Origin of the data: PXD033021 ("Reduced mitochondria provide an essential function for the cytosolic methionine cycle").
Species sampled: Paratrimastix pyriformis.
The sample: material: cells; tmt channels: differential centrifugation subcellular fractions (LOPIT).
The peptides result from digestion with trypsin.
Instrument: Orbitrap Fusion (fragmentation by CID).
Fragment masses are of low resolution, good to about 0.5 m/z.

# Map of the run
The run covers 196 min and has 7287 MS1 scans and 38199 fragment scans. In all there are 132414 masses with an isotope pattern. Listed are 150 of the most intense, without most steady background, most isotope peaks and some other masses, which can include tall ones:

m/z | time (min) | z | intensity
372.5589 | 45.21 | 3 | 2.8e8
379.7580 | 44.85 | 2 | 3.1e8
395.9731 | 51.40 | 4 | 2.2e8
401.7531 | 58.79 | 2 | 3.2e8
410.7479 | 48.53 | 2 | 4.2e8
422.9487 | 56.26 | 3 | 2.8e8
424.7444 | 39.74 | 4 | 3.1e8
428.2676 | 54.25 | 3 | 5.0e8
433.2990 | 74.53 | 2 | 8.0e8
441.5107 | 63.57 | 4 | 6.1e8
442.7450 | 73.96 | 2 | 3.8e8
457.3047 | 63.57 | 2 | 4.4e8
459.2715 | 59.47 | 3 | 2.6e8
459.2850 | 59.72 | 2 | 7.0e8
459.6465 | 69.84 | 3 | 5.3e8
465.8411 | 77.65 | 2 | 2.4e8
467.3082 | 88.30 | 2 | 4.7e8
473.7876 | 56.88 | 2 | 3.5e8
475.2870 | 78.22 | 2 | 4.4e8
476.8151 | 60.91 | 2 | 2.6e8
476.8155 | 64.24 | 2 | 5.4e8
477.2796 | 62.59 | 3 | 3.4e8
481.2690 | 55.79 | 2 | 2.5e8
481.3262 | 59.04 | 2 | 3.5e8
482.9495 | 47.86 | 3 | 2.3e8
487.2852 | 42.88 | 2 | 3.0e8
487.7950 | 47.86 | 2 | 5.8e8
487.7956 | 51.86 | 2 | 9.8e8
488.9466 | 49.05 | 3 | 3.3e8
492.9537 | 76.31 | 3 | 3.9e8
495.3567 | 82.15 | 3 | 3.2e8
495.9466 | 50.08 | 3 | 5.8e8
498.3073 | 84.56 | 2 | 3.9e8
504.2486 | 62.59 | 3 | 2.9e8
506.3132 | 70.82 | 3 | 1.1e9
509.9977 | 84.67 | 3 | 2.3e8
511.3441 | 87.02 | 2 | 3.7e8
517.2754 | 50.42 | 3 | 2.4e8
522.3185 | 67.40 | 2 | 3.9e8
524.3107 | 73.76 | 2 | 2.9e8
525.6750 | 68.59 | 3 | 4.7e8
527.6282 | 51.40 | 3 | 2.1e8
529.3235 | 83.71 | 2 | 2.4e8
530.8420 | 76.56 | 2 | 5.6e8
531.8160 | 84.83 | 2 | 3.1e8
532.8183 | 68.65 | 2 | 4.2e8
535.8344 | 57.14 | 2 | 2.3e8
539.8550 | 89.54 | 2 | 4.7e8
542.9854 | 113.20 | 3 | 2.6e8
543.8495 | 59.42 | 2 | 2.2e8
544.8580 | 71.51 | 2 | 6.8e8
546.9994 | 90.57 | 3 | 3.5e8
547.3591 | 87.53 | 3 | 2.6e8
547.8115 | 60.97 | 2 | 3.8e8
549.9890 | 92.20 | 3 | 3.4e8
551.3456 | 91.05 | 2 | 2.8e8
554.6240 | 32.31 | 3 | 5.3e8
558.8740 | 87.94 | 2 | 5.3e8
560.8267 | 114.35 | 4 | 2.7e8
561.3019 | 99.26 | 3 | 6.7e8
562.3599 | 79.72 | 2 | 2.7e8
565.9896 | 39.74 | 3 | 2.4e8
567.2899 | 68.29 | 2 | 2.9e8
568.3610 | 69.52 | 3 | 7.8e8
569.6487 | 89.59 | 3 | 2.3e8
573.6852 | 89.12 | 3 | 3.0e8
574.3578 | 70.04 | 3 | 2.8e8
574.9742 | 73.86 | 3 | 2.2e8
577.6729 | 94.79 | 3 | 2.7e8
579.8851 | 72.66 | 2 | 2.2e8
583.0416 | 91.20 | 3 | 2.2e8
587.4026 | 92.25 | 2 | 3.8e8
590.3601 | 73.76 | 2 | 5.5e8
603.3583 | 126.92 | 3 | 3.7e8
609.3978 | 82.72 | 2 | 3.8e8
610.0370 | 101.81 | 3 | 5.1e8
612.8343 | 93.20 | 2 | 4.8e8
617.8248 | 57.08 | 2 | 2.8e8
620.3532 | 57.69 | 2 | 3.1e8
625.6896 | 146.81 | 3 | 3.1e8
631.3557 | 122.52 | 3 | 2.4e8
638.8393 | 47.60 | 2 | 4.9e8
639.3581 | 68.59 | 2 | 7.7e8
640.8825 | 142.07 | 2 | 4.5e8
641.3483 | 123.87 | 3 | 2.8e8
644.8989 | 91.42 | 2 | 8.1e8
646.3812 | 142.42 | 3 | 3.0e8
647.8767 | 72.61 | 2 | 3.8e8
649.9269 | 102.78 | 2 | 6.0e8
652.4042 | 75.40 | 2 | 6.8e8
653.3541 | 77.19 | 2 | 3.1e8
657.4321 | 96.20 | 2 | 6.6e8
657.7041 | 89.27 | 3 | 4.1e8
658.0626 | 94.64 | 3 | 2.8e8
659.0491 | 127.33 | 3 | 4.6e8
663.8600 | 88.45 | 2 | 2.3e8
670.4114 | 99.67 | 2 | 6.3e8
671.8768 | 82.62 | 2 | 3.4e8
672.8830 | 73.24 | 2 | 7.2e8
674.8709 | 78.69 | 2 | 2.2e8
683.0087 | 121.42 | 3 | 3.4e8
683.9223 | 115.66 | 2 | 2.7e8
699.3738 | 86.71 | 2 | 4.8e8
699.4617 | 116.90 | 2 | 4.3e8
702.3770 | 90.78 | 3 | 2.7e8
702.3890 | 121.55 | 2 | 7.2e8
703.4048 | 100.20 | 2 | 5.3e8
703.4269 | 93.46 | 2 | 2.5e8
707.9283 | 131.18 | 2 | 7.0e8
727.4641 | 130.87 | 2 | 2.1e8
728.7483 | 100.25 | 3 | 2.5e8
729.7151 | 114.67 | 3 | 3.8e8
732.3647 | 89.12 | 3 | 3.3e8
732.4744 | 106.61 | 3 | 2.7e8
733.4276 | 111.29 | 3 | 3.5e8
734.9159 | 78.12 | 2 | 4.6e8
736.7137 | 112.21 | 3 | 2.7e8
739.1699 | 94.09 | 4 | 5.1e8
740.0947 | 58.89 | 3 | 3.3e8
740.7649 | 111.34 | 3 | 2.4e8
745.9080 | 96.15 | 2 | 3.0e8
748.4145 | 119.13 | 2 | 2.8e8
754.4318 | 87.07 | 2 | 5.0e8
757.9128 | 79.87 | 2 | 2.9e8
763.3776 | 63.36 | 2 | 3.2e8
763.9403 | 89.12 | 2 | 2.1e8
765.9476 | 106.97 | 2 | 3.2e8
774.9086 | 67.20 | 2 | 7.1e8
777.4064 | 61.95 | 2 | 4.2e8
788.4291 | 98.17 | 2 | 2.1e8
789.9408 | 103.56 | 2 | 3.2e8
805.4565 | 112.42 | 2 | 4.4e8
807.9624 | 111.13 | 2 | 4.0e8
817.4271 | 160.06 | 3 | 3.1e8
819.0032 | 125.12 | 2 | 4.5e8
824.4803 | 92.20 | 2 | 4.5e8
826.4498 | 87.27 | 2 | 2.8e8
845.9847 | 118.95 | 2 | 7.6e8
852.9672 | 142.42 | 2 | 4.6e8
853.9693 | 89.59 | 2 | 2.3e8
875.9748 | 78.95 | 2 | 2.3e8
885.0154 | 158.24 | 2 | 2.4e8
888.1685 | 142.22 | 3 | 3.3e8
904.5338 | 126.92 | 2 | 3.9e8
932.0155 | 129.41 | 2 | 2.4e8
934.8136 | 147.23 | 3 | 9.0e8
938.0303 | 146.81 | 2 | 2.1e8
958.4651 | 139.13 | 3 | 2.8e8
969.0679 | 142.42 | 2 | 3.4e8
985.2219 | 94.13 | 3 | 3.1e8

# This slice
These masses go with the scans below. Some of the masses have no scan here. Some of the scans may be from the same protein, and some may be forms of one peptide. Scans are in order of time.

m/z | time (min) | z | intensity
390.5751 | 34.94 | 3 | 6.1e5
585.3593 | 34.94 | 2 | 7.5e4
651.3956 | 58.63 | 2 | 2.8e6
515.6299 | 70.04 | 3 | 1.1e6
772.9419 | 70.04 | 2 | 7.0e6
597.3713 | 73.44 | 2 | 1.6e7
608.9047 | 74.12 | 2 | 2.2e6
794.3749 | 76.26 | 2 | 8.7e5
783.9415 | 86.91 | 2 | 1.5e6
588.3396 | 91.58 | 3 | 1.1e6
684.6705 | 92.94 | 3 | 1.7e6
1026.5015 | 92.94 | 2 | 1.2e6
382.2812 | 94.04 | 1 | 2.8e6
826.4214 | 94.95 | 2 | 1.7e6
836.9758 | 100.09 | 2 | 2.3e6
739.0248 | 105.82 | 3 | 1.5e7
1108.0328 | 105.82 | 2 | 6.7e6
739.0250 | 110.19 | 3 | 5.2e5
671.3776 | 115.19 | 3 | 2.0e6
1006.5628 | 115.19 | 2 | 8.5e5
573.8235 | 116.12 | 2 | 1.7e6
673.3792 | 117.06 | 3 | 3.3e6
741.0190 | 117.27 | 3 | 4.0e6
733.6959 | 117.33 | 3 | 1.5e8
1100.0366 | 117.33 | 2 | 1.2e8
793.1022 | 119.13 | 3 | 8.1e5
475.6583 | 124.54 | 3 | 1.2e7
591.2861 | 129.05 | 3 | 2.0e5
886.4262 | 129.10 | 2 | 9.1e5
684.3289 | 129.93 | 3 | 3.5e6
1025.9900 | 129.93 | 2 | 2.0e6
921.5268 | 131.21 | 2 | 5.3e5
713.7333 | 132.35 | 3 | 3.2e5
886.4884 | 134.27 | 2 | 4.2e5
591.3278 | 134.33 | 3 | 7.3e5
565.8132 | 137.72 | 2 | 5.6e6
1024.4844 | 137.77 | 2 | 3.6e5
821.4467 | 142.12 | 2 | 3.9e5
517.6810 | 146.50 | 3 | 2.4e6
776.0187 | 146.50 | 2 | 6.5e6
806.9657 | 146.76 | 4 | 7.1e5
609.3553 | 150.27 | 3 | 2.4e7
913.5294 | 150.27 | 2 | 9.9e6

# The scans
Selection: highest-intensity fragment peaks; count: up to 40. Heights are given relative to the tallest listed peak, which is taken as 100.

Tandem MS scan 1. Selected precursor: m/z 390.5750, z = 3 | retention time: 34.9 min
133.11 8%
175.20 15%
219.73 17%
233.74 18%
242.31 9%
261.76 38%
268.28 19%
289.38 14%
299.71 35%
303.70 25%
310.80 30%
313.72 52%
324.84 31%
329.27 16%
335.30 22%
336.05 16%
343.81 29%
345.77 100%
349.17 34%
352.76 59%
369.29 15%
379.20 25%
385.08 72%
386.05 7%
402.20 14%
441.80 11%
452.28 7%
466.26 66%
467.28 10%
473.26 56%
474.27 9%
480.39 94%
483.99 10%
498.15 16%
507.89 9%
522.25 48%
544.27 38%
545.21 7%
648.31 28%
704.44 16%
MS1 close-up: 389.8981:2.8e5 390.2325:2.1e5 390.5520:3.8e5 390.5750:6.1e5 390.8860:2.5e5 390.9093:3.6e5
Peaks accounted for: y_1 (175.20); y_3 (385.08); y_4 (522.25); y_4 2+ (261.76); y_6 2+ (345.77); b_2 (480.39); b_3 2+ (289.38); b_4 (648.31); b_4 2+ (324.84); b_6 2+ (441.80); b_7 2+ (498.15); a_2 (452.28); y_3 13C (386.05)
Leading candidate: [+229.1629]-LHPAHPLR
Confidence: very strong, 99%
Source protein: E3 ubiquitin-protein ligase listerin (PAPYR_2249, A0ABQ8UU07)

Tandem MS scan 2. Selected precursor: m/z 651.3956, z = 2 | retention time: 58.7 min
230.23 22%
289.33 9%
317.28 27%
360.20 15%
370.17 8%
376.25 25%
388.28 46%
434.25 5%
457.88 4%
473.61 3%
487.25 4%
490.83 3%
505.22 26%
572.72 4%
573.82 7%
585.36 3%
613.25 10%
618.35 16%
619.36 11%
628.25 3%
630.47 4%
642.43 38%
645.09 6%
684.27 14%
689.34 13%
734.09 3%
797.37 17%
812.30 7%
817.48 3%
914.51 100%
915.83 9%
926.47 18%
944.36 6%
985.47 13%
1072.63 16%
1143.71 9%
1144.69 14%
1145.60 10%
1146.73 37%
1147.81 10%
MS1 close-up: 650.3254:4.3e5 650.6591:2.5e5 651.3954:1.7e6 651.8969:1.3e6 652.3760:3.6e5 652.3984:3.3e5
Peaks accounted for: y_1 (376.25); y_2 (505.22); y_3 (618.35); y_4 (689.34); y_5 (817.48); y_6 (914.51); y_6 2+ (457.88); y_7 (985.47); b_1 (317.28); b_2 (388.28); b_4 (613.25); b_5 (684.27); b_6 (797.37); b_7 (926.47); y_2-H2O (487.25); b_2-H2O (370.17); a_2 (360.20); a_4 (585.36); precursor-H2O 2+ (642.43)
Leading candidate: [+229.1629]-SAPQAIEK[+229.1629]
Confidence: very strong, 99%
Source protein: Coiled-coil domain-containing protein 22 homolog (PAPYR_5025, A0ABQ8UIC3)

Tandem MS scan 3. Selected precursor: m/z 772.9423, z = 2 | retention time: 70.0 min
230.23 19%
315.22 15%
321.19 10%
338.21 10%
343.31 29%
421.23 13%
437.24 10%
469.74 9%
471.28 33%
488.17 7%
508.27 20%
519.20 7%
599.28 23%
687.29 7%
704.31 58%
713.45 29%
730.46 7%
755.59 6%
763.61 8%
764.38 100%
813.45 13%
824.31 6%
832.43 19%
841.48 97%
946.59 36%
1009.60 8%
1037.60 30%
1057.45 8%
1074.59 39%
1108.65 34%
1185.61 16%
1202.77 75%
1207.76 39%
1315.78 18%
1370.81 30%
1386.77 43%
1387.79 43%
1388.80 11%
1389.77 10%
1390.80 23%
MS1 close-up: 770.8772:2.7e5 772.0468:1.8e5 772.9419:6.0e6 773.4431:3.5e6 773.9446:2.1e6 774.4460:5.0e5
Peaks accounted for: y_2 (338.21); y_3 (437.24); y_4 (508.27); y_6 (704.31); y_7 (832.43); y_8 (946.59); y_9 (1074.59); y_10 (1202.77); b_1 (343.31); b_2 (471.28); b_3 (599.28); b_4 (713.45); b_5 (841.48); b_7 (1037.60); b_8 (1108.65); b_9 (1207.76); b_10 (1370.81); y_2-NH3 (321.19); y_6-NH3 (687.29); y_9-NH3 (1057.45); y_10-NH3 (1185.61); b_5-NH3 (824.31); a_1 (315.22); a_5 (813.45); a_7 (1009.60); precursor-H2O 2+ (764.38)
Leading candidate: [+229.1629]-LQQNQPVAVYR
Confidence: very strong, 99%
Source protein: Nicotinic receptor-associated protein 1 (PAPYR_5258, A0ABQ8UIB4)

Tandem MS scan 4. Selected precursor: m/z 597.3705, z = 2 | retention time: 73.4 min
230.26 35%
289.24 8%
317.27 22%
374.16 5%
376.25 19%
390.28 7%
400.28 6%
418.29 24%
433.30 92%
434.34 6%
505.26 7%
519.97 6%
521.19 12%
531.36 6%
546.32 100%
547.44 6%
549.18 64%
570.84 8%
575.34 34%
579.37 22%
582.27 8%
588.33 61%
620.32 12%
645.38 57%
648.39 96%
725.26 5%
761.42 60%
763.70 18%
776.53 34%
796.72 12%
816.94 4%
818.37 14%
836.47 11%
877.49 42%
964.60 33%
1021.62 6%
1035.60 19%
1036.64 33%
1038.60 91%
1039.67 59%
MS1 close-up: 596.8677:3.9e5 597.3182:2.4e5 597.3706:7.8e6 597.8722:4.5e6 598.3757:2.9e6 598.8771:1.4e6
Peaks accounted for: y_1 (376.25); y_2 (433.30); y_3 (546.32); y_4 (645.38); y_5 (776.53); y_6 (877.49); b_1 (317.27); b_2 (418.29); b_3 (549.18); b_4 (648.39); b_5 (761.42); b_6 (818.37); b_2-H2O (400.28); b_3-H2O (531.36); a_1 (289.24); a_2 (390.28); a_3 (521.19); a_4 (620.32); precursor-H2O 2+ (588.33); y_2 13C (434.34); y_3 13C (547.44)
Leading candidate: [+229.1629]-STMVIGK[+229.1629]
Confidence: very strong, 99%
Source protein: Glyceraldehyde-3-phosphate dehydrogenase (GAPDH3, A0SNX1)

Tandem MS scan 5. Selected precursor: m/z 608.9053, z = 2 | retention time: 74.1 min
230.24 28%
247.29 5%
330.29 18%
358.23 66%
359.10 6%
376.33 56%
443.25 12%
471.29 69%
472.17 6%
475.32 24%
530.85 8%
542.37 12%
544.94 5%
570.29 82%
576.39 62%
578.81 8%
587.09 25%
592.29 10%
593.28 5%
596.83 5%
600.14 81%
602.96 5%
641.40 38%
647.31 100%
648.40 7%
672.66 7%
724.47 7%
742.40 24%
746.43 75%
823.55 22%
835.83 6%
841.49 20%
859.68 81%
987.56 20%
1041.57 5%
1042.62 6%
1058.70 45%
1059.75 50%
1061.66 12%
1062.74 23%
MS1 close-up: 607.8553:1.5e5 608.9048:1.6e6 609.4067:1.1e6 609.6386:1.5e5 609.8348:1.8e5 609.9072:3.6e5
Peaks accounted for: y_1 (376.33); y_2 (475.32); y_3 (576.39); y_4 (647.31); y_5 (746.43); y_6 (859.68); b_1 (358.23); b_2 (471.29); b_3 (570.29); b_4 (641.40); b_5 (742.40); b_6 (841.49); b_5-H2O (724.47); b_6-H2O (823.55); a_1 (330.29); a_2 (443.25); a_3 (542.37); precursor-H2O 2+ (600.14); b_1 13C (359.10); b_2 13C (472.17); y_4 13C (648.40)
Leading candidate: [+229.1629]-QLVATVK[+229.1629]
Confidence: very strong, 99%
Source protein: Uncharacterized protein (PAPYR_6058, A0ABQ8ULM9)

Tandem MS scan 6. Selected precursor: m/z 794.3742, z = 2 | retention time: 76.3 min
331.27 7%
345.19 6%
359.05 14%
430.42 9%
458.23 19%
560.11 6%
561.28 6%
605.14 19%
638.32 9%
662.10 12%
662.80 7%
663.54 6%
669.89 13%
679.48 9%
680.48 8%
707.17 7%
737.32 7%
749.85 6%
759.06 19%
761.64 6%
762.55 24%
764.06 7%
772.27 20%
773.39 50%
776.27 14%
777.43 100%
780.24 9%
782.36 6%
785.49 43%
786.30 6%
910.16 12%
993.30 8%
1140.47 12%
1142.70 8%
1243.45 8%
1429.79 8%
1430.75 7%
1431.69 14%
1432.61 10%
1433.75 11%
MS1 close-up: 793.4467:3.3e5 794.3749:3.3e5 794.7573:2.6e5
Peaks accounted for: y_6 (780.24); y_10 (1243.45); b_1 (345.19); b_4 (707.17); b_7 (993.30); b_8 (1140.47); precursor-H2O 2+ (785.49)
Leading candidate: [+229.1629]-DTC[+57.0215]TTGQFWSR
Confidence: moderate, 80%
Source protein: F-box domain-containing protein (PAPYR_3689, A0ABQ8UM82), if the peptide is right

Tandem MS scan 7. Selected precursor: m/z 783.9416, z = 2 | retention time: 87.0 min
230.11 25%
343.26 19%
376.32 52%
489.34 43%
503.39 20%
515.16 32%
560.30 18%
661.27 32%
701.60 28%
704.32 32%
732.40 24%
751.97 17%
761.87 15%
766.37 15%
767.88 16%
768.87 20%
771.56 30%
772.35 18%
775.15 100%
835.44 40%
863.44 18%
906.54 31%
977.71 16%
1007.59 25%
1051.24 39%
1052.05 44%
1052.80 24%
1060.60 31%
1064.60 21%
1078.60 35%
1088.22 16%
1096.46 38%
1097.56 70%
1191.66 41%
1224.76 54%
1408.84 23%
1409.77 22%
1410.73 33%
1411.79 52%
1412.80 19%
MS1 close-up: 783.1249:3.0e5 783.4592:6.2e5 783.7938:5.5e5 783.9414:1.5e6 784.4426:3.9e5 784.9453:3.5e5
Peaks accounted for: y_1 (376.32); y_2 (489.34); y_3 (560.30); y_4 (661.27); y_5 (732.40); y_6 (863.44); y_7 (977.71); y_8 (1064.60); y_9 (1224.76); b_1 (343.26); b_2 (503.39); b_4 (704.32); b_5 (835.44); b_6 (906.54); b_7 (1007.59); b_8 (1078.60); b_9 (1191.66); b_8-H2O (1060.60); precursor-H2O 2+ (775.15)
Leading candidate: [+229.1629]-IC[+57.0215]SNMATAIK[+229.1629]
Confidence: very strong, 99%
Source protein: Coiled-coil domain-containing protein 22 homolog (PAPYR_5025, A0ABQ8UIC3)

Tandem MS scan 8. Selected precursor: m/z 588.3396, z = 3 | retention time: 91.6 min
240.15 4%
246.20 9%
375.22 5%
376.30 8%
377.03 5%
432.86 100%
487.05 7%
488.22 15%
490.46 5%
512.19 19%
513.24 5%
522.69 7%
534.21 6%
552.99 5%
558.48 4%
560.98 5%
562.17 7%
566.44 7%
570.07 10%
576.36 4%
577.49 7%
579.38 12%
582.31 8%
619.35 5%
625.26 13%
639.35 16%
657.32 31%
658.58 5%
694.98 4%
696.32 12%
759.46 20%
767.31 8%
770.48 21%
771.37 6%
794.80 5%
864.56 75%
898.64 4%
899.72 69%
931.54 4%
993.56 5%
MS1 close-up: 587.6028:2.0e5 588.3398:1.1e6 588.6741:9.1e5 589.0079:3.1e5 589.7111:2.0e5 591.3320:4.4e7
Peaks accounted for: y_2 (246.20); y_4 (512.19); y_5 (625.26); y_6 (696.32); y_7 (767.31); y_8 (864.56); y_8 2+ (432.86); y_9 (993.56); b_5 (657.32); b_6 (770.48); b_9 2+ (534.21); b_10 2+ (570.07); b_12 2+ (694.98); b_13 2+ (759.46); b_14 2+ (794.80); y_9-H2O 2+ (488.22); b_5-H2O (639.35); precursor-H2O 3+ (582.31); b_6 13C (771.37)
Leading candidate: [+229.1629]-LLGGSLEPAALHEAR
Confidence: very strong, 99%
Source protein: E3 ubiquitin-protein ligase listerin (PAPYR_2249, A0ABQ8UU07)

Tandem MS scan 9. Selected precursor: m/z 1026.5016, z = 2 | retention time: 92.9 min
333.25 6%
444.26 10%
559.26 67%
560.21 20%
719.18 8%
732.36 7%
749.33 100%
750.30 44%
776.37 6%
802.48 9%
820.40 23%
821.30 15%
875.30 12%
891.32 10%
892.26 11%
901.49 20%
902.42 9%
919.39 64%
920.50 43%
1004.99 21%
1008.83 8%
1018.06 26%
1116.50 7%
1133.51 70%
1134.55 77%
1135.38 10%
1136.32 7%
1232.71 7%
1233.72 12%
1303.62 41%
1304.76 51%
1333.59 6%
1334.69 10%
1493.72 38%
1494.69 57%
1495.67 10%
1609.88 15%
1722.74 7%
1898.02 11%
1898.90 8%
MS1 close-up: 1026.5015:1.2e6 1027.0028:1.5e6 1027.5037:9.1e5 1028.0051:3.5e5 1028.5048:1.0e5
Peaks accounted for: y_3 (333.25); y_7 (749.33); y_11 (1133.51); y_12 (1232.71); y_13 (1333.59); y_14 (1493.72); b_2 (444.26); b_3 (559.26); b_4 (719.18); b_5 (820.40); b_6 (919.39); b_10 (1303.62); y_7-NH3 (732.36); y_11-NH3 (1116.50); b_5-H2O (802.48); b_6-H2O (901.49); a_6 (891.32); b_3 13C (560.21); y_7 13C (750.30); b_5 13C (821.30); b_6-H2O 13C (902.42); b_6 13C (920.50)
Leading candidate: [+229.1629]-TLDC[+57.0215]TVPATDGVMEASR
Confidence: strong, 90%
Source protein: Large ribosomal subunit protein eL22 (PAPYR_1076, A0ABQ8UVK2)

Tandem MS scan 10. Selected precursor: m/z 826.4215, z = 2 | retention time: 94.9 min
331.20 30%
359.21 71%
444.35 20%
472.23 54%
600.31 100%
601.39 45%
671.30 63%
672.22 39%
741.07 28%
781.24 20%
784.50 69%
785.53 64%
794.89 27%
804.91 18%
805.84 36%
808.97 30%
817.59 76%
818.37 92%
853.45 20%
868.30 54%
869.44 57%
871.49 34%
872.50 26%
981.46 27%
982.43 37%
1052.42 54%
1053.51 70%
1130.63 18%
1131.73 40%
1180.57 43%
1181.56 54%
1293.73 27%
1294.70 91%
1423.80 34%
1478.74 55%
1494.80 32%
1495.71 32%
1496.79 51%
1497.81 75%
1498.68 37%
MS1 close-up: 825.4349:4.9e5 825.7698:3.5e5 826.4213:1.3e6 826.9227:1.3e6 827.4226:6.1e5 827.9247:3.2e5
Peaks accounted for: y_6 (781.24); y_7 (868.30); y_8 (981.46); y_9 (1052.42); y_10 (1180.57); y_11 (1293.73); b_1 (359.21); b_2 (472.23); b_3 (600.31); b_4 (671.30); b_5 (784.50); b_6 (871.49); b_8 (1130.63); b_6-H2O (853.45); a_1 (331.20); a_2 (444.35); precursor-H2O 2+ (817.59); precursor-NH3 2+ (818.37); b_3 13C (601.39)
Leading candidate: [+229.1629]-ELQALSMQSMER
Confidence: very strong, 99%
Source protein: Coiled-coil domain-containing protein 22 homolog (PAPYR_5025, A0ABQ8UIC3)

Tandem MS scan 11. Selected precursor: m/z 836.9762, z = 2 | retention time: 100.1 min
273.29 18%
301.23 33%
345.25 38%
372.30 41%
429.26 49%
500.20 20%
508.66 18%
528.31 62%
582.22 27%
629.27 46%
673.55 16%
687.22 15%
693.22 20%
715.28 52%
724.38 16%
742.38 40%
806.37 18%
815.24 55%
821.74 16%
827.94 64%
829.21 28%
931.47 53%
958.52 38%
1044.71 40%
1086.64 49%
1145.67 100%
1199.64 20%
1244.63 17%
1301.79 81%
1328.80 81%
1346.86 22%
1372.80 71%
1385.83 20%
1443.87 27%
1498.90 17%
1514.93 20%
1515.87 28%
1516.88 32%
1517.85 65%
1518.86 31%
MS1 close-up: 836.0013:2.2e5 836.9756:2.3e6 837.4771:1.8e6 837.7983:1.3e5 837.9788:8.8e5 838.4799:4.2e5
Peaks accounted for: y_3 (345.25); y_6 (715.28); y_8 (931.47); y_9 (1044.71); y_10 (1145.67); y_11 (1244.63); y_12 (1301.79); y_13 (1372.80); y_13 2+ (687.22); b_1 (301.23); b_2 (372.30); b_3 (429.26); b_4 (528.31); b_5 (629.27); b_6 (742.38); b_8 (958.52); b_9 (1086.64); b_10 (1199.64); b_11 (1328.80); b_12 (1385.83); b_13 (1498.90); b_6-H2O (724.38); a_1 (273.29); precursor-H2O 2+ (827.94)
Leading candidate: [+229.1629]-AAGVTLSEQIEGLR
Confidence: very strong, 99%
Source protein: Coiled-coil domain-containing protein 22 homolog (PAPYR_5025, A0ABQ8UIC3)

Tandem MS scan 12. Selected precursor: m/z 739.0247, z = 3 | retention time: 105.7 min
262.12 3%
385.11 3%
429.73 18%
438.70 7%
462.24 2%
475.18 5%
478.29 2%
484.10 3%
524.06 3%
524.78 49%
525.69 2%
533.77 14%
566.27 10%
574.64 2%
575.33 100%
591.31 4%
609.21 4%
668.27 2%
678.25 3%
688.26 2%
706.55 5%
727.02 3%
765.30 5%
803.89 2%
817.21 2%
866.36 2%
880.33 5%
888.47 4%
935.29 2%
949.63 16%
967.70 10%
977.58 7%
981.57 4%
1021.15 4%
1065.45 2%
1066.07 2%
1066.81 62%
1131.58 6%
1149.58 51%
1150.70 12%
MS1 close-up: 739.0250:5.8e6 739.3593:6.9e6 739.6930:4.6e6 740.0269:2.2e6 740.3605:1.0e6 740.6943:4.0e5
Peaks accounted for: y_2 (262.12); y_4 (462.24); y_5 (609.21); y_7 (765.30); y_8 (880.33); y_9 (981.57); y_11 (1149.58); y_11 2+ (575.33); b_2 (478.29); b_4 (706.55); b_5 (866.36); b_6 (967.70); b_7 (1066.81); b_7 2+ (533.77); b_10 2+ (668.27); b_16 2+ (977.58); b_17 2+ (1021.15); y_11-H2O (1131.58); y_11-H2O 2+ (566.27); b_6-H2O (949.63); y_11 13C (1150.70)
Leading candidate: [+229.1629]-FTLDC[+57.0215]TVPATDGVM[+15.9949]EASR
Confidence: very strong, 99%
Source protein: Large ribosomal subunit protein eL22 (PAPYR_1076, A0ABQ8UVK2)

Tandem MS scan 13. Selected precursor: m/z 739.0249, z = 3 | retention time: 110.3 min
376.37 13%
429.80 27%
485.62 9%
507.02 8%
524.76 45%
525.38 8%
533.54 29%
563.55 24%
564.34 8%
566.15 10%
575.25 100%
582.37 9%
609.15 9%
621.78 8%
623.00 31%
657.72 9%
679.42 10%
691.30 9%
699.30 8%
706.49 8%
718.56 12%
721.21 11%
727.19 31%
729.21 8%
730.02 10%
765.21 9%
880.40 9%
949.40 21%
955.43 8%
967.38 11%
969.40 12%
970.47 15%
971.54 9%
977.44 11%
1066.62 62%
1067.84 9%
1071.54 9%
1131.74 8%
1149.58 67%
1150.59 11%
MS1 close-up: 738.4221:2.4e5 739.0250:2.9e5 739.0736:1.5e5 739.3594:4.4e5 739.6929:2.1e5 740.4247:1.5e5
Same precursor as scan 12, but 5 min later. The peaks in common include that scan's b_6, b_7, b_16 2+, y_5, y_7, y_8, y_11 and y_11 2+.
Peaks accounted for: y_5 (609.15); y_7 (765.21); y_8 (880.40); y_11 (1149.58); y_11 2+ (575.25); b_4 (706.49); b_6 (967.38); b_7 (1066.62); b_16 2+ (977.44); y_6-NH3 (691.30); b_6-H2O (949.40); y_11 13C (1150.59)
Leading candidate: [+229.1629]-FTLDC[+57.0215]TVPATDGVM[+15.9949]EASR
Confidence: strong, 90%
Source protein: Large ribosomal subunit protein eL22 (PAPYR_1076, A0ABQ8UVK2)

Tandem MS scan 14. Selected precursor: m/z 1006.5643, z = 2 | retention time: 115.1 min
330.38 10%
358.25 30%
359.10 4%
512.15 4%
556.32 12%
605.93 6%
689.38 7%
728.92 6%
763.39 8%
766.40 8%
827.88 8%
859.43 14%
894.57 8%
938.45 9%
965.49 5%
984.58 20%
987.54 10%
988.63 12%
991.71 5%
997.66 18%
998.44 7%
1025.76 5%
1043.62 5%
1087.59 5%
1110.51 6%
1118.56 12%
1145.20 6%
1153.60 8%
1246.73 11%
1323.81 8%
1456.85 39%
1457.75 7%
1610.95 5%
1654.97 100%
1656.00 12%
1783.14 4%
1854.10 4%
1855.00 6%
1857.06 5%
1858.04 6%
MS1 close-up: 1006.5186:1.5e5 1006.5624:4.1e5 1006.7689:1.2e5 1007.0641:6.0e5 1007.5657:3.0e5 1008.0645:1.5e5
Peaks accounted for: y_7 (689.38); y_9 (859.43); y_10 (987.54); y_11 (1118.56); y_12 (1246.73); y_14 (1456.85); y_14 2+ (728.92); y_16 (1654.97); y_16 2+ (827.88); b_1 (358.25); b_3 (556.32); b_5 (766.40); b_6 (894.57); b_7 (1025.76); b_8 (1153.60); b_10 (1323.81); a_1 (330.38); b_1 13C (359.10); y_14 13C (1457.75); y_16 13C (1656.00)
Leading candidate: [+229.1629]-QPTPIQMQGLSVALSGR
Confidence: strong, 90%
Source protein: RNA helicase (PAPYR_702, A0ABQ8UW72)

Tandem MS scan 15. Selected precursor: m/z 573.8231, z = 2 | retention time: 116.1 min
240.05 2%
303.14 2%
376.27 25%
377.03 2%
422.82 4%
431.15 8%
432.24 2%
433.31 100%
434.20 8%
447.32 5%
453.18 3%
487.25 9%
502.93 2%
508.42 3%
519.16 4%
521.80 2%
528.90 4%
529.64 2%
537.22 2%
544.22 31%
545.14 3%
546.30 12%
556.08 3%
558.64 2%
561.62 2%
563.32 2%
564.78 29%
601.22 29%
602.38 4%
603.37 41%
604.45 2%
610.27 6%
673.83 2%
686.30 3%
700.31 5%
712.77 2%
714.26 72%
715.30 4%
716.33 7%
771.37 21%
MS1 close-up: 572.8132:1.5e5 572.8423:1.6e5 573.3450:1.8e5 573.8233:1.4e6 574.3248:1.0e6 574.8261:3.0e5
Peaks accounted for: y_1 (376.27); y_2 (433.31); y_3 (546.30); y_4 (603.37); y_6 2+ (422.82); y_7 2+ (487.25); b_2 (303.14); b_3 (431.15); b_4 (544.22); b_5 (601.22); b_6 (714.26); b_7 (771.37); a_6 (686.30); precursor-H2O 2+ (564.78); b_3 13C (432.24); y_2 13C (434.20); b_4 13C (545.14); b_5 13C (602.38); y_4 13C (604.45); b_6 13C (715.30)
Leading candidate: [+42.0106]-MEQLGLGK[+229.1629]
Confidence: very strong, 99%
Source protein: RNA helicase (PAPYR_702, A0ABQ8UW72)

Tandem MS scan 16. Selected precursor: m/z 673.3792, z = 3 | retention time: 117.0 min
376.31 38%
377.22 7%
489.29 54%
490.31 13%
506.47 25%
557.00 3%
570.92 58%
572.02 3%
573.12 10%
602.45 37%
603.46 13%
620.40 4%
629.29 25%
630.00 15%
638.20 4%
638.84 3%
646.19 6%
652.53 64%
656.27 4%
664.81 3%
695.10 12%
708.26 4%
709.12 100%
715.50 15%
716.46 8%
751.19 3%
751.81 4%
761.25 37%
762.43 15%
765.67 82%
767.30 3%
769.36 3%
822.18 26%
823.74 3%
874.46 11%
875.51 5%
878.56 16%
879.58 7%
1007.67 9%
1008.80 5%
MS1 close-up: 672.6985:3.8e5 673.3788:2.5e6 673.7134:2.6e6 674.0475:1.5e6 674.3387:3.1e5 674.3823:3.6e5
Peaks accounted for: y_1 (376.31); y_2 (489.29); y_3 (602.45); y_4 (715.50); y_5 (878.56); y_6 (1007.67); y_7 2+ (573.12); b_4 (646.19); b_5 (761.25); b_6 (874.46); b_7 2+ (506.47); b_8 2+ (570.92); b_9 2+ (652.53); b_10 2+ (709.12); b_11 2+ (765.67); b_12 2+ (822.18); y_8-H2O 2+ (620.40); y_8 2+ or b_4-NH3 (629.29); y_1 13C (377.22); y_2 13C (490.31); y_3 13C (603.46); y_4 13C (716.46); b_5 13C (762.43); b_6 13C (875.51); y_5 13C (879.58); y_6 13C (1008.80)
Leading candidate: [+229.1629]-SDVDDIHEYLLLK[+229.1629]
Confidence: very strong, 99%
Source protein: RNA helicase (PAPYR_702, A0ABQ8UW72)

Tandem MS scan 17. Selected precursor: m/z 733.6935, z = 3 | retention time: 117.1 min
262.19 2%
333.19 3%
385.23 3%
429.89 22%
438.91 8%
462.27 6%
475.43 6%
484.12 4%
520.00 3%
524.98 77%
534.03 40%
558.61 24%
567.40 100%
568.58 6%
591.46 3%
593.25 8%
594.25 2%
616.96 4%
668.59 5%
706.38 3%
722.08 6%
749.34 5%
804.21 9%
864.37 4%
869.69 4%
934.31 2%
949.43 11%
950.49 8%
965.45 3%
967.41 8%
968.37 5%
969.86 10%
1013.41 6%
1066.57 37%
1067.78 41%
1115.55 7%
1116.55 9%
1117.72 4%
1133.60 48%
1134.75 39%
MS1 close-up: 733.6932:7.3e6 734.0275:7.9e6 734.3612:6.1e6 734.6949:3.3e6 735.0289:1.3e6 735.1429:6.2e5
Relative to scan 12, the neutral mass is about 15.99 Da lighter. Recurring here: that scan's b_4, b_6, b_7, b_7 2+, b_10 2+, y_2 and y_4. Shifted by that mass, divided by the ion's charge: scan 12's b_16 2+ to 969.86, y_5 to 593.25, y_7 to 749.34, y_8 to 864.37, y_9 to 965.45.
Peaks accounted for: y_2 (262.19); y_3 (333.19); y_4 (462.27); y_5 (593.25); y_7 (749.34); y_8 (864.37); y_9 (965.45); y_11 (1133.60); y_11 2+ (567.40); y_12 2+ (616.96); b_3 (591.46); b_4 (706.38); b_6 (967.41); b_7 (1066.57); b_7 2+ (534.03); b_10 2+ (668.59); b_13 2+ (804.21); b_16 2+ (969.86); y_11-H2O (1115.55); y_11-NH3 (1116.55); b_6-H2O (949.43); y_11-H2O 2+ or y_11-NH3 2+ (558.61); y_5 13C (594.25); b_6-H2O 13C (950.49); b_6 13C (968.37); y_11-NH3 13C (1117.72); y_11 13C (1134.75)
Leading candidate: [+229.1629]-FTLDC[+57.0215]TVPATDGVMEASR
Confidence: very strong, 99%
Source protein: Large ribosomal subunit protein eL22 (PAPYR_1076, A0ABQ8UVK2)

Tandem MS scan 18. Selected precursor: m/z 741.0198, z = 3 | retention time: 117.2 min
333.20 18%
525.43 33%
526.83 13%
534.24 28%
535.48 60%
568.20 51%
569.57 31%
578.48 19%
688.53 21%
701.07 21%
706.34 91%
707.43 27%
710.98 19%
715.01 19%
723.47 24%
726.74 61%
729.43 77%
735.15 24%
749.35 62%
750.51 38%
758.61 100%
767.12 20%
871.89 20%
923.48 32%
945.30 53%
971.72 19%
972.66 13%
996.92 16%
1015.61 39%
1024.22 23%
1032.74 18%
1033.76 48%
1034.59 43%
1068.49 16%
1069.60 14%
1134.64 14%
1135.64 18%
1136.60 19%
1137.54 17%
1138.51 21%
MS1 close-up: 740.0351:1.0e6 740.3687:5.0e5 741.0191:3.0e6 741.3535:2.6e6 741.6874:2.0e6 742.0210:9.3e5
Peaks accounted for: y_3 (333.20); y_7 (749.35); y_11 2+ (578.48); y_14 2+ (758.61); b_4 (706.34); b_15 2+ (945.30); b_17 2+ (1024.22); y_11-NH3 (1138.51); b_4-H2O (688.53); b_16-H2O 2+ (971.72); a_8 (1135.64); precursor-H2O 3+ (735.15); b_4 13C (707.43); y_7 13C (750.51)
Leading candidate: [+229.1629]-FTLDC[+57.0215]TVPATDGVMEASR with a sodium ion in place of a proton (+21.982 Da); the site is not settled
Confidence: weak, 40%
Source protein: Large ribosomal subunit protein eL22 (PAPYR_1076, A0ABQ8UVK2), if the peptide is right

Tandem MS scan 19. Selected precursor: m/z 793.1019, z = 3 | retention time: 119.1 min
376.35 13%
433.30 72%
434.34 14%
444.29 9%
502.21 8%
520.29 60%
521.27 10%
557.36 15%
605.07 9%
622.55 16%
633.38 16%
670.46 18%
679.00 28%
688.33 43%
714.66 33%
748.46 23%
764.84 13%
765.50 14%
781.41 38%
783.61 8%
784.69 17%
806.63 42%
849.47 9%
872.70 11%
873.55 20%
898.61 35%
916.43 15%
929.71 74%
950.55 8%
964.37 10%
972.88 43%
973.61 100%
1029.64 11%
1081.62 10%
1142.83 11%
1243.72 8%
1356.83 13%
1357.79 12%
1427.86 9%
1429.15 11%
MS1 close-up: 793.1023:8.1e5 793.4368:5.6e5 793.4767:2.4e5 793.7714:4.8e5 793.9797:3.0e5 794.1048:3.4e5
Peaks accounted for: y_1 (376.35); y_2 (433.30); y_3 (520.29); y_4 (633.38); y_5 (748.46); y_6 (849.47); y_7 (950.55); b_9 (1243.72); b_9 2+ (622.55); b_10 (1356.83); b_10 2+ (679.00); b_11 (1427.86); b_11 2+ (714.66); b_15 2+ (929.71); b_16 2+ (972.88); b_4-H2O (688.33); b_13-H2O 2+ (806.63); b_12 2+ or y_12 2+ (764.84); y_2 13C (434.34); y_3 13C (521.27); b_10 13C (1357.79)
Leading candidate: [+229.1629]-LYVTGSTEYIATTDISGK[+229.1629]
Confidence: very strong, 99%
Source protein: Uncharacterized protein (PAPYR_6058, A0ABQ8ULM9)

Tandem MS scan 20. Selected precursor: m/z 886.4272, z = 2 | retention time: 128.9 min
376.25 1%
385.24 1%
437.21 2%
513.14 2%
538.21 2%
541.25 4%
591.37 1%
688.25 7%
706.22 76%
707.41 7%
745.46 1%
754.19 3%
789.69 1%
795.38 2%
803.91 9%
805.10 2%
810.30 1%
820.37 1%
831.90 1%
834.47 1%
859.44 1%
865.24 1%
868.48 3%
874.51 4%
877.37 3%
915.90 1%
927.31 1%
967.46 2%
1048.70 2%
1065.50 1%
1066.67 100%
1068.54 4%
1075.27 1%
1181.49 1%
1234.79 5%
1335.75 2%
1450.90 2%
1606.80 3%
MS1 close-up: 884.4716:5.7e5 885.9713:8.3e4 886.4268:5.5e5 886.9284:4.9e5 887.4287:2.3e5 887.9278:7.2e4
Relative to scan 12, the neutral mass is about 443.21 Da lighter. Shared peaks include that scan's b_6. Shifted by that mass: that scan's y_8 to 437.21 (y_4 here), y_9 to 538.21 (y_5 here), y_11 to 706.22 (y_7 here).
Peaks accounted for: y_4 (437.21); y_5 (538.21); y_7 (706.22); b_6 (967.46); b_9 (1234.79); b_10 (1335.75); b_13 (1606.80); b_13 2+ (803.91); b_7-H2O (1048.70); y_10 or b_7 (1066.67); precursor-H2O 2+ (877.37); y_7 13C (707.41)
Leading candidate: [+229.1629]-FTLDC[+57.0215]TVPATDGVM[+15.9949]
Confidence: very strong, 99%
Source protein: Large ribosomal subunit protein eL22 (PAPYR_1076, A0ABQ8UVK2)

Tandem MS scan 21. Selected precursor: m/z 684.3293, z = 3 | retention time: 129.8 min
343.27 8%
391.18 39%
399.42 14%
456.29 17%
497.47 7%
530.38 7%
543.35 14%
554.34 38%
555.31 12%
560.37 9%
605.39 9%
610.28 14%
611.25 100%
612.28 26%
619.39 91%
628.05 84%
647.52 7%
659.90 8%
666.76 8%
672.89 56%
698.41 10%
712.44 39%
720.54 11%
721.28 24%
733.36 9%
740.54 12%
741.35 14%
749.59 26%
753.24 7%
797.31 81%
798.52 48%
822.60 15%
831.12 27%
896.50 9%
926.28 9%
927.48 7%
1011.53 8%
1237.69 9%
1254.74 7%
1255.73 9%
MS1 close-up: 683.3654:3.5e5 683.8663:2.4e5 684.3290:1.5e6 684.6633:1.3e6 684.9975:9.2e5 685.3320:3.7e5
Peaks accounted for: y_3 (391.18); y_5 (611.25); y_6 (797.31); y_6 2+ (399.42); y_7 (926.28); y_10 2+ (659.90); b_1 (343.27); b_2 (456.29); b_3 (543.35); b_4 (733.36); b_5 (896.50); b_6 (1011.53); b_8 (1254.74); b_8 2+ (628.05); b_9 2+ (721.28); b_10 2+ (749.59); b_11 2+ (831.12); b_10-H2O 2+ (740.54); y_4 or b_7-H2O 2+ (554.34); y_5 13C (612.28)
Leading candidate: [+229.1629]-ILSW[+3.9949]YDNEWGYSER
Confidence: strong, 90%
Source protein: Glyceraldehyde-3-phosphate dehydrogenase (GAPDH3, A0SNX1)

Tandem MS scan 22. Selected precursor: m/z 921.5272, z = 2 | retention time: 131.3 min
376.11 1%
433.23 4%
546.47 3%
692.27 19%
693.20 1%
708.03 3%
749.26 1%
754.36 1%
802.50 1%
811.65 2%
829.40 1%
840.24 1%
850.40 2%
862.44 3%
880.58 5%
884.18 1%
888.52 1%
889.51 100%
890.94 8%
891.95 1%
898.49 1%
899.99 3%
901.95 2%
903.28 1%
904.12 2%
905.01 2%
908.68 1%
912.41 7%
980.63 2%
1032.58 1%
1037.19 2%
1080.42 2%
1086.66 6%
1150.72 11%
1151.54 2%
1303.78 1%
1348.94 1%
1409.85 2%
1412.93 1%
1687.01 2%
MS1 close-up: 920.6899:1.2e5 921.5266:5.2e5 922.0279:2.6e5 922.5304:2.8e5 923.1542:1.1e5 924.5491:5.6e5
Relative to scan 4, this peptide measures about 648.31 Da heavier. Recurring here: that scan's y_2 and y_3. Shifted by that mass: scan 4's b_5 to 1409.85 (b_11 here).
Peaks accounted for: y_2 (433.23); y_3 (546.47); y_9 (1150.72); b_4 (692.27); b_6 (862.44); b_11 (1409.85); precursor-H2O 2+ (912.41); b_4 13C (693.20); y_9 13C (1151.54)
Leading candidate: [+229.1629]-SIFDGLSTM[+15.9949]VIGK[+229.1629]
Confidence: very strong, 99%
Source protein: Glyceraldehyde-3-phosphate dehydrogenase (GAPDH3, A0SNX1)

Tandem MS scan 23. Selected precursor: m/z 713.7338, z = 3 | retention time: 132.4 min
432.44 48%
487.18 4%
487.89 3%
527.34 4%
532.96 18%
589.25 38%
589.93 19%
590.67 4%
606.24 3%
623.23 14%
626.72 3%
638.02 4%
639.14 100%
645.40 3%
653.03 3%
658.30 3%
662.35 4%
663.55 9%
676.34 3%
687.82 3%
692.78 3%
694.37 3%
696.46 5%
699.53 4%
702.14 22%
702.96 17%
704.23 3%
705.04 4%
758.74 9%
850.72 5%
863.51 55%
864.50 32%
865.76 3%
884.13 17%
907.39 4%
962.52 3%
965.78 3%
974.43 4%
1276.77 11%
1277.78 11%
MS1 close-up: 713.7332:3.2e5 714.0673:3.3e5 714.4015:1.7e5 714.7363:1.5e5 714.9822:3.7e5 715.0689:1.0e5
Peaks accounted for: y_5 (527.34); y_9 (863.51); y_9 2+ (432.44); y_10 (962.52); b_4 (676.34); b_7 2+ (532.96); b_9 (1276.77); b_9 2+ (639.14); y_9 13C (864.50); b_9 13C (1277.78)
Leading candidate: [+229.1629]-FVTVEC[+57.0215]VLVPPAAPTPGR
Confidence: strong, 90%
Source protein: Uncharacterized protein (PAPYR_5364, A0ABQ8UMA5)

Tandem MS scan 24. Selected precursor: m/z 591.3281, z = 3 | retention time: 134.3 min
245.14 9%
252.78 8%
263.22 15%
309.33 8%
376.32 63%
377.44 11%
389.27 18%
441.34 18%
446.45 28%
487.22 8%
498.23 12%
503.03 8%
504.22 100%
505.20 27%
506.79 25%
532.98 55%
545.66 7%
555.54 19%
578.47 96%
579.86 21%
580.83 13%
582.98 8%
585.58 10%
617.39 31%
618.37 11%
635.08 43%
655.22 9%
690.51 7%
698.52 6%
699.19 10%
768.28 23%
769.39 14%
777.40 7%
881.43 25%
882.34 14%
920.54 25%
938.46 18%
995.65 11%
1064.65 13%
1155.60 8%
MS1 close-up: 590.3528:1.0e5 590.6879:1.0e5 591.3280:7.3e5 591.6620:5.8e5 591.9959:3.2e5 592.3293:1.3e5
Peaks accounted for: y_1 (376.32); y_2 (504.22); y_2 2+ (252.78); y_3 (617.39); y_3 2+ (309.33); y_4 (777.40); y_4 2+ (389.27); y_5 2+ (446.45); y_6 2+ (503.03); b_3 (655.22); b_4 (768.28); b_5 (881.43); b_5 2+ (441.34); b_6 (995.65); b_6 2+ (498.23); b_7 (1155.60); b_7 2+ (578.47); b_8 2+ (635.08); b_9 2+ (699.19); y_2-NH3 (487.22); precursor-H2O 3+ (585.58); y_1 13C (377.44); y_2 13C (505.20); y_3 13C (618.37); b_4 13C (769.39); b_5 13C (882.34)
Leading candidate: [+229.1629]-MMYLLNC[+57.0215]LQK[+229.1629]
Confidence: very strong, 99%
Source protein: RNA helicase (PAPYR_702, A0ABQ8UW72)

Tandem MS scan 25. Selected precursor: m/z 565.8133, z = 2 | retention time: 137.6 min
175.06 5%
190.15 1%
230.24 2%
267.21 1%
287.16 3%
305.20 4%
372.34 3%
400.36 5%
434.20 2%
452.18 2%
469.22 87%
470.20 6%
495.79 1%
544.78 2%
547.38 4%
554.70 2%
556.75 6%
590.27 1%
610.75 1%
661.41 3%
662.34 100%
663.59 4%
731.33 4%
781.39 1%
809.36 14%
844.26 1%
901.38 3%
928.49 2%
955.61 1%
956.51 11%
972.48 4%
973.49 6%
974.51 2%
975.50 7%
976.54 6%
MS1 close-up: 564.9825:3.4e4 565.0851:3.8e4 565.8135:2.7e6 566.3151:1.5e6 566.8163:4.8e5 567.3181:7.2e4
Peaks accounted for: y_1 (175.06); y_3 (469.22); y_5 (731.33); b_1 (287.16); b_2 (400.36); b_3 (547.38); b_4 (662.34); b_5 (809.36); b_6 (956.51); y_2-NH3 (305.20); y_3-NH3 (452.18); a_2 (372.34); precursor-H2O 2+ (556.75); y_3 13C (470.20)
Leading candidate: [+229.1629]-GIFDFFR
Confidence: very strong, 99%
Source protein: RNA helicase (PAPYR_702, A0ABQ8UW72)

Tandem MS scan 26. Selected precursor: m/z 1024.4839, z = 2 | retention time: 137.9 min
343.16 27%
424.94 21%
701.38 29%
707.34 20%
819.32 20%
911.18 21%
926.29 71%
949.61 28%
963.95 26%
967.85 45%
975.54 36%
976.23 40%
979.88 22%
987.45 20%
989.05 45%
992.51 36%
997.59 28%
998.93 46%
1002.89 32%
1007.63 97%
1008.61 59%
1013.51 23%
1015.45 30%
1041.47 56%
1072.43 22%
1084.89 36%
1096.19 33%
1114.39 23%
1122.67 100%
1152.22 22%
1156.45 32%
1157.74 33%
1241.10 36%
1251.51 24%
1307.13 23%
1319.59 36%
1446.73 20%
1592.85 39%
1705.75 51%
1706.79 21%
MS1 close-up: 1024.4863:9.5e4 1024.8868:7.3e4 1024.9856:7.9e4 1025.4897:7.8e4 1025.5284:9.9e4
Compared with scan 21, this peptide measures about 3.01 Da lighter. Shared peaks include scan 21's b_1 and y_7. Moved by the same mass: scan 21's b_8 to 1251.51.
Peaks accounted for: y_7 (926.29); y_8 (1041.47); y_9 (1156.45); y_10 (1319.59); y_12 (1592.85); y_13 (1705.75); b_1 (343.16); b_6 (1007.63); b_7 (1122.67); b_8 (1251.51); a_4 (701.38); precursor-H2O 2+ (1015.45); b_6 13C (1008.61); y_13 13C (1706.79)
Leading candidate: [+229.1629]-ILSWYDN[+0.9840]EWGYSER
Confidence: very strong, 99%
Source protein: Glyceraldehyde-3-phosphate dehydrogenase (GAPDH3, A0SNX1)

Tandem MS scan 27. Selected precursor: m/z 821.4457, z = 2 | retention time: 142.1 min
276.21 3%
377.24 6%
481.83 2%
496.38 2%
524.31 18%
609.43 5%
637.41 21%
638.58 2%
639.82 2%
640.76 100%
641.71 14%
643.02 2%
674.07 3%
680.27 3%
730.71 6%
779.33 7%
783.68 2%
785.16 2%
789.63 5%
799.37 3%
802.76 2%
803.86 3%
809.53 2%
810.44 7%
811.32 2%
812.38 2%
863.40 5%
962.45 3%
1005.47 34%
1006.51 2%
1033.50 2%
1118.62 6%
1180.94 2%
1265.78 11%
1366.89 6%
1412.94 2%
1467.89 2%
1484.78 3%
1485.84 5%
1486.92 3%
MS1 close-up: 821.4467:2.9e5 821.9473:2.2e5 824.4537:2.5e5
Peaks accounted for: no assignments
Leading candidate: none found

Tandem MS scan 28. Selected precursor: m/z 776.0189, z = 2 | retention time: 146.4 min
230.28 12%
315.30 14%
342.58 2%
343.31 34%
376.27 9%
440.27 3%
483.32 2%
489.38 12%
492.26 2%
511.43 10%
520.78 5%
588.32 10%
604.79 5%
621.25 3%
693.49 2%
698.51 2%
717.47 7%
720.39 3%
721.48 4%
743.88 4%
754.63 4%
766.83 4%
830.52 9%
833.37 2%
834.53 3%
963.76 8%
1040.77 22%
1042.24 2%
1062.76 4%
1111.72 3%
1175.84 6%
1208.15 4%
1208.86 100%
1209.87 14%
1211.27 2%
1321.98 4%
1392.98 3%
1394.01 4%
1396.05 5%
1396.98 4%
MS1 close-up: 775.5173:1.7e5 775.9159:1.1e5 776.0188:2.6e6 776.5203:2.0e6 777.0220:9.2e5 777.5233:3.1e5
Peaks accounted for: y_1 (376.27); y_2 (489.38); y_3 (588.32); y_4 (717.47); y_5 (830.52); y_7 (1040.77); y_8 (1111.72); y_9 (1208.86); b_1 (343.31); b_2 (440.27); b_3 (511.43); b_5 (721.48); b_6 (834.53); b_7 (963.76); b_8 (1062.76); b_9 (1175.84); a_1 (315.30); a_3 (483.32); a_5 (693.49); y_9 13C (1209.87)
Leading candidate: [+229.1629]-LPAPILEVLK[+229.1629]
Confidence: very strong, 99%
Source protein: RNA helicase (PAPYR_702, A0ABQ8UW72)

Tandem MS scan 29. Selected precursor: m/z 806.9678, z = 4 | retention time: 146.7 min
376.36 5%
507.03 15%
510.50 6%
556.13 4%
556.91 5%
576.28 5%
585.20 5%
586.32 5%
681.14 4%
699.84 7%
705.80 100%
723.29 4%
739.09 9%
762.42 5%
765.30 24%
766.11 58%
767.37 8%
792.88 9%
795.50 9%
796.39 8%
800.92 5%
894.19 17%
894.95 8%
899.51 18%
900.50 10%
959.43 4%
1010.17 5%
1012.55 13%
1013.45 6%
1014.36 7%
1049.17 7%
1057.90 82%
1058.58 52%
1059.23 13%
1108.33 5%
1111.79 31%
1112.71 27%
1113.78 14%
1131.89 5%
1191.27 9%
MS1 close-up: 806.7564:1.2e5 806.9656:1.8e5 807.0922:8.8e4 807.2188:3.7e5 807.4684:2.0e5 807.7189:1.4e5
Peaks accounted for: y_15 2+ (765.30); y_16 2+ (800.92); y_17 2+ (894.19); y_20 2+ (1057.90); y_20 3+ (705.80); b_7 (899.51); b_8 (1012.55); b_8 2+ (507.03); b_9 (1111.79); b_7 13C (900.50); b_8 13C (1013.45); b_9 13C (1112.71)
Leading candidate: [+229.1629]-LLGSLADLVPTEWAPAGAAPSALRPLRPR
Confidence: strong, 90%
Source protein: E3 ubiquitin-protein ligase listerin (PAPYR_2249, A0ABQ8UU07)

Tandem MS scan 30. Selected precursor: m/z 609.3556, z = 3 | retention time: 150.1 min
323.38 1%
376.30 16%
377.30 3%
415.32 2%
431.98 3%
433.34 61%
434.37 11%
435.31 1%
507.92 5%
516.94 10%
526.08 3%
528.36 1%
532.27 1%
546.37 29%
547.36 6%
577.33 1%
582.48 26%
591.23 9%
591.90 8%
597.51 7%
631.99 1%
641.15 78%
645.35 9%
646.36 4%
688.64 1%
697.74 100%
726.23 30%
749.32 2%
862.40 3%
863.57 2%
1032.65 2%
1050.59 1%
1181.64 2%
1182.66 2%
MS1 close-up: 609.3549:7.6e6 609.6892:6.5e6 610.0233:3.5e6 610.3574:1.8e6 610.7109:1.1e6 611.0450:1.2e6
Against scan 22, the neutral mass is about 15.99 Da lighter. The peaks in common include that scan's b_6, y_2 and y_3.
Peaks accounted for: y_1 (376.30); y_2 (433.34); y_3 (546.37); y_4 (645.35); b_6 (862.40); b_6 2+ (431.98); b_8 (1050.59); b_8 2+ (526.08); b_9 (1181.64); b_9 2+ (591.23); b_10 2+ (641.15); b_11 2+ (697.74); b_12 2+ (726.23); b_8-H2O (1032.65); b_8-H2O 2+ (516.94); b_9-H2O 2+ (582.48); y_1 13C (377.30); y_2 13C (434.37); y_3 13C (547.36); y_4 13C (646.36); b_6 13C (863.57); b_9 13C (1182.66)
Leading candidate: [+229.1629]-SIFDGLSTMVIGK[+229.1629]
Confidence: very strong, 99%
Source protein: Glyceraldehyde-3-phosphate dehydrogenase (GAPDH3, A0SNX1)

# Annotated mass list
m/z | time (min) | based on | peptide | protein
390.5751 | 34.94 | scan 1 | [+229.1629]-LHPAHPLR | E3 ubiquitin-protein ligase listerin (A0ABQ8UU07)
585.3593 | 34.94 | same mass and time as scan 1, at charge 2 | [+229.1629]-LHPAHPLR | E3 ubiquitin-protein ligase listerin (A0ABQ8UU07)
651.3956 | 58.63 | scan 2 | [+229.1629]-SAPQAIEK[+229.1629] | Coiled-coil domain-containing protein 22 homolog (A0ABQ8UIC3)
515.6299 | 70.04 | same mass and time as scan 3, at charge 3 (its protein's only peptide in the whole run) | [+229.1629]-LQQNQPVAVYR | Nicotinic receptor-associated protein 1 (A0ABQ8UIB4) (rests on one peptide)
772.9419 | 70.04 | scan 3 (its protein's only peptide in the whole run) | [+229.1629]-LQQNQPVAVYR | Nicotinic receptor-associated protein 1 (A0ABQ8UIB4) (rests on one peptide)
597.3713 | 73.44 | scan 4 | [+229.1629]-STMVIGK[+229.1629] | GAPDH3
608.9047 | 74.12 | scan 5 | [+229.1629]-QLVATVK[+229.1629] | Uncharacterized protein (A0ABQ8ULM9)
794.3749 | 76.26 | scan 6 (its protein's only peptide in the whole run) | [+229.1629]-DTC[+57.0215]TTGQFWSR (uncertain) | F-box domain-containing protein (A0ABQ8UM82), if the peptide is right (rests on one peptide)
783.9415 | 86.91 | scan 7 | [+229.1629]-IC[+57.0215]SNMATAIK[+229.1629] | Coiled-coil domain-containing protein 22 homolog (A0ABQ8UIC3)
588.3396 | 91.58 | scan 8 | [+229.1629]-LLGGSLEPAALHEAR | E3 ubiquitin-protein ligase listerin (A0ABQ8UU07)
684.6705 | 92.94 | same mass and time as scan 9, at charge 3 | [+229.1629]-TLDC[+57.0215]TVPATDGVMEASR | Large ribosomal subunit protein eL22 (A0ABQ8UVK2)
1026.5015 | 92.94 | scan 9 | [+229.1629]-TLDC[+57.0215]TVPATDGVMEASR | Large ribosomal subunit protein eL22 (A0ABQ8UVK2)
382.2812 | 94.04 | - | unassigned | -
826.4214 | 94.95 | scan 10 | [+229.1629]-ELQALSMQSMER | Coiled-coil domain-containing protein 22 homolog (A0ABQ8UIC3)
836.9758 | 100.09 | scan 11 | [+229.1629]-AAGVTLSEQIEGLR | Coiled-coil domain-containing protein 22 homolog (A0ABQ8UIC3)
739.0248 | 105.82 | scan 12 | [+229.1629]-FTLDC[+57.0215]TVPATDGVM[+15.9949]EASR | Large ribosomal subunit protein eL22 (A0ABQ8UVK2)
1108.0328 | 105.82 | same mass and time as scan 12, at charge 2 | [+229.1629]-FTLDC[+57.0215]TVPATDGVM[+15.9949]EASR | Large ribosomal subunit protein eL22 (A0ABQ8UVK2)
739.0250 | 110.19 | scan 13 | [+229.1629]-FTLDC[+57.0215]TVPATDGVM[+15.9949]EASR | Large ribosomal subunit protein eL22 (A0ABQ8UVK2)
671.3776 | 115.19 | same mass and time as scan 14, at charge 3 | [+229.1629]-QPTPIQMQGLSVALSGR | RNA helicase (A0ABQ8UW72)
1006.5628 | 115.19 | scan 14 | [+229.1629]-QPTPIQMQGLSVALSGR | RNA helicase (A0ABQ8UW72)
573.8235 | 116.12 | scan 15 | [+42.0106]-MEQLGLGK[+229.1629] | RNA helicase (A0ABQ8UW72)
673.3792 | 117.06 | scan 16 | [+229.1629]-SDVDDIHEYLLLK[+229.1629] | RNA helicase (A0ABQ8UW72)
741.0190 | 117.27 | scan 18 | [+229.1629]-FTLDC[+57.0215]TVPATDGVMEASR + a sodium ion in place of a proton (+21.982 Da) (site open) (only a guess) | Large ribosomal subunit protein eL22 (A0ABQ8UVK2), if the peptide is right
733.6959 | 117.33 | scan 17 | [+229.1629]-FTLDC[+57.0215]TVPATDGVMEASR | Large ribosomal subunit protein eL22 (A0ABQ8UVK2)
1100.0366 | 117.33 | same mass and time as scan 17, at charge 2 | [+229.1629]-FTLDC[+57.0215]TVPATDGVMEASR | Large ribosomal subunit protein eL22 (A0ABQ8UVK2)
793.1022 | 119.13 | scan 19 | [+229.1629]-LYVTGSTEYIATTDISGK[+229.1629] | Uncharacterized protein (A0ABQ8ULM9)
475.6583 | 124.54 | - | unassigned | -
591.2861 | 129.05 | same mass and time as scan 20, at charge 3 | [+229.1629]-FTLDC[+57.0215]TVPATDGVM[+15.9949] | Large ribosomal subunit protein eL22 (A0ABQ8UVK2)
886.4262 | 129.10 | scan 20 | [+229.1629]-FTLDC[+57.0215]TVPATDGVM[+15.9949] | Large ribosomal subunit protein eL22 (A0ABQ8UVK2)
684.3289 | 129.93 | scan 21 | [+229.1629]-ILSW[+3.9949]YDNEWGYSER | GAPDH3
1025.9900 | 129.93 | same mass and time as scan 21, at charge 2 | [+229.1629]-ILSW[+3.9949]YDNEWGYSER | GAPDH3
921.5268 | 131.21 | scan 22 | [+229.1629]-SIFDGLSTM[+15.9949]VIGK[+229.1629] | GAPDH3
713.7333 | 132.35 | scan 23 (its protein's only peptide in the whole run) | [+229.1629]-FVTVEC[+57.0215]VLVPPAAPTPGR | Uncharacterized protein (A0ABQ8UMA5) (rests on one peptide)
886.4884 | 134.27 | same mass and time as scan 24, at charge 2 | [+229.1629]-MMYLLNC[+57.0215]LQK[+229.1629] | RNA helicase (A0ABQ8UW72)
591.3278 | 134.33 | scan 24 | [+229.1629]-MMYLLNC[+57.0215]LQK[+229.1629] | RNA helicase (A0ABQ8UW72)
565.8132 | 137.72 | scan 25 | [+229.1629]-GIFDFFR | RNA helicase (A0ABQ8UW72)
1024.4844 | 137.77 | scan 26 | [+229.1629]-ILSWYDN[+0.9840]EWGYSER | GAPDH3
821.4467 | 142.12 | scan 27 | unassigned | -
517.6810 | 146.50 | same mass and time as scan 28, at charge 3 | [+229.1629]-LPAPILEVLK[+229.1629] | RNA helicase (A0ABQ8UW72)
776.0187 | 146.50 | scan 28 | [+229.1629]-LPAPILEVLK[+229.1629] | RNA helicase (A0ABQ8UW72)
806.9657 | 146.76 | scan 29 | [+229.1629]-LLGSLADLVPTEWAPAGAAPSALRPLRPR | E3 ubiquitin-protein ligase listerin (A0ABQ8UU07)
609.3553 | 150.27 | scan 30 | [+229.1629]-SIFDGLSTMVIGK[+229.1629] | GAPDH3
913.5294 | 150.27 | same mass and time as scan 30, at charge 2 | [+229.1629]-SIFDGLSTMVIGK[+229.1629] | GAPDH3

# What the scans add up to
- Scans 1, 8 and 29: 3 peptides of E3 ubiquitin-protein ligase listerin (PAPYR_2249, A0ABQ8UU07). These scans cover residues 167-181, 630-658 and 1476-1483 of its 1740 residues.
- Scans 2, 7, 10 and 11: 4 peptides of Coiled-coil domain-containing protein 22 homolog (PAPYR_5025, A0ABQ8UIC3). These scans cover residues 67-76, 360-371, 402-415 and 551-558 of its 583 residues.
- Scans 4, 21, 22, 26 and 30: 3 peptides of Glyceraldehyde-3-phosphate dehydrogenase (GAPDH3, A0SNX1). These scans cover residues 307-319 and 324-337 of its 351 residues.
- Scans 5 and 19: 2 peptides of Uncharacterized protein (PAPYR_6058, A0ABQ8ULM9). These scans cover residues 290-296 and 310-327 of its 335 residues.
- Scans 9, 12, 13, 17 and 20: 3 peptides of Large ribosomal subunit protein eL22 (PAPYR_1076, A0ABQ8UVK2). These scans cover residues 15-32 of its 121 residues. Scan 18 may belong here too.
- Scans 14, 15, 16, 24, 25 and 28: 6 peptides of RNA helicase (PAPYR_702, A0ABQ8UW72). These scans cover residues 1-8, 179-188, 194-210, 363-369, 424-433 and 446-458 of its 614 residues.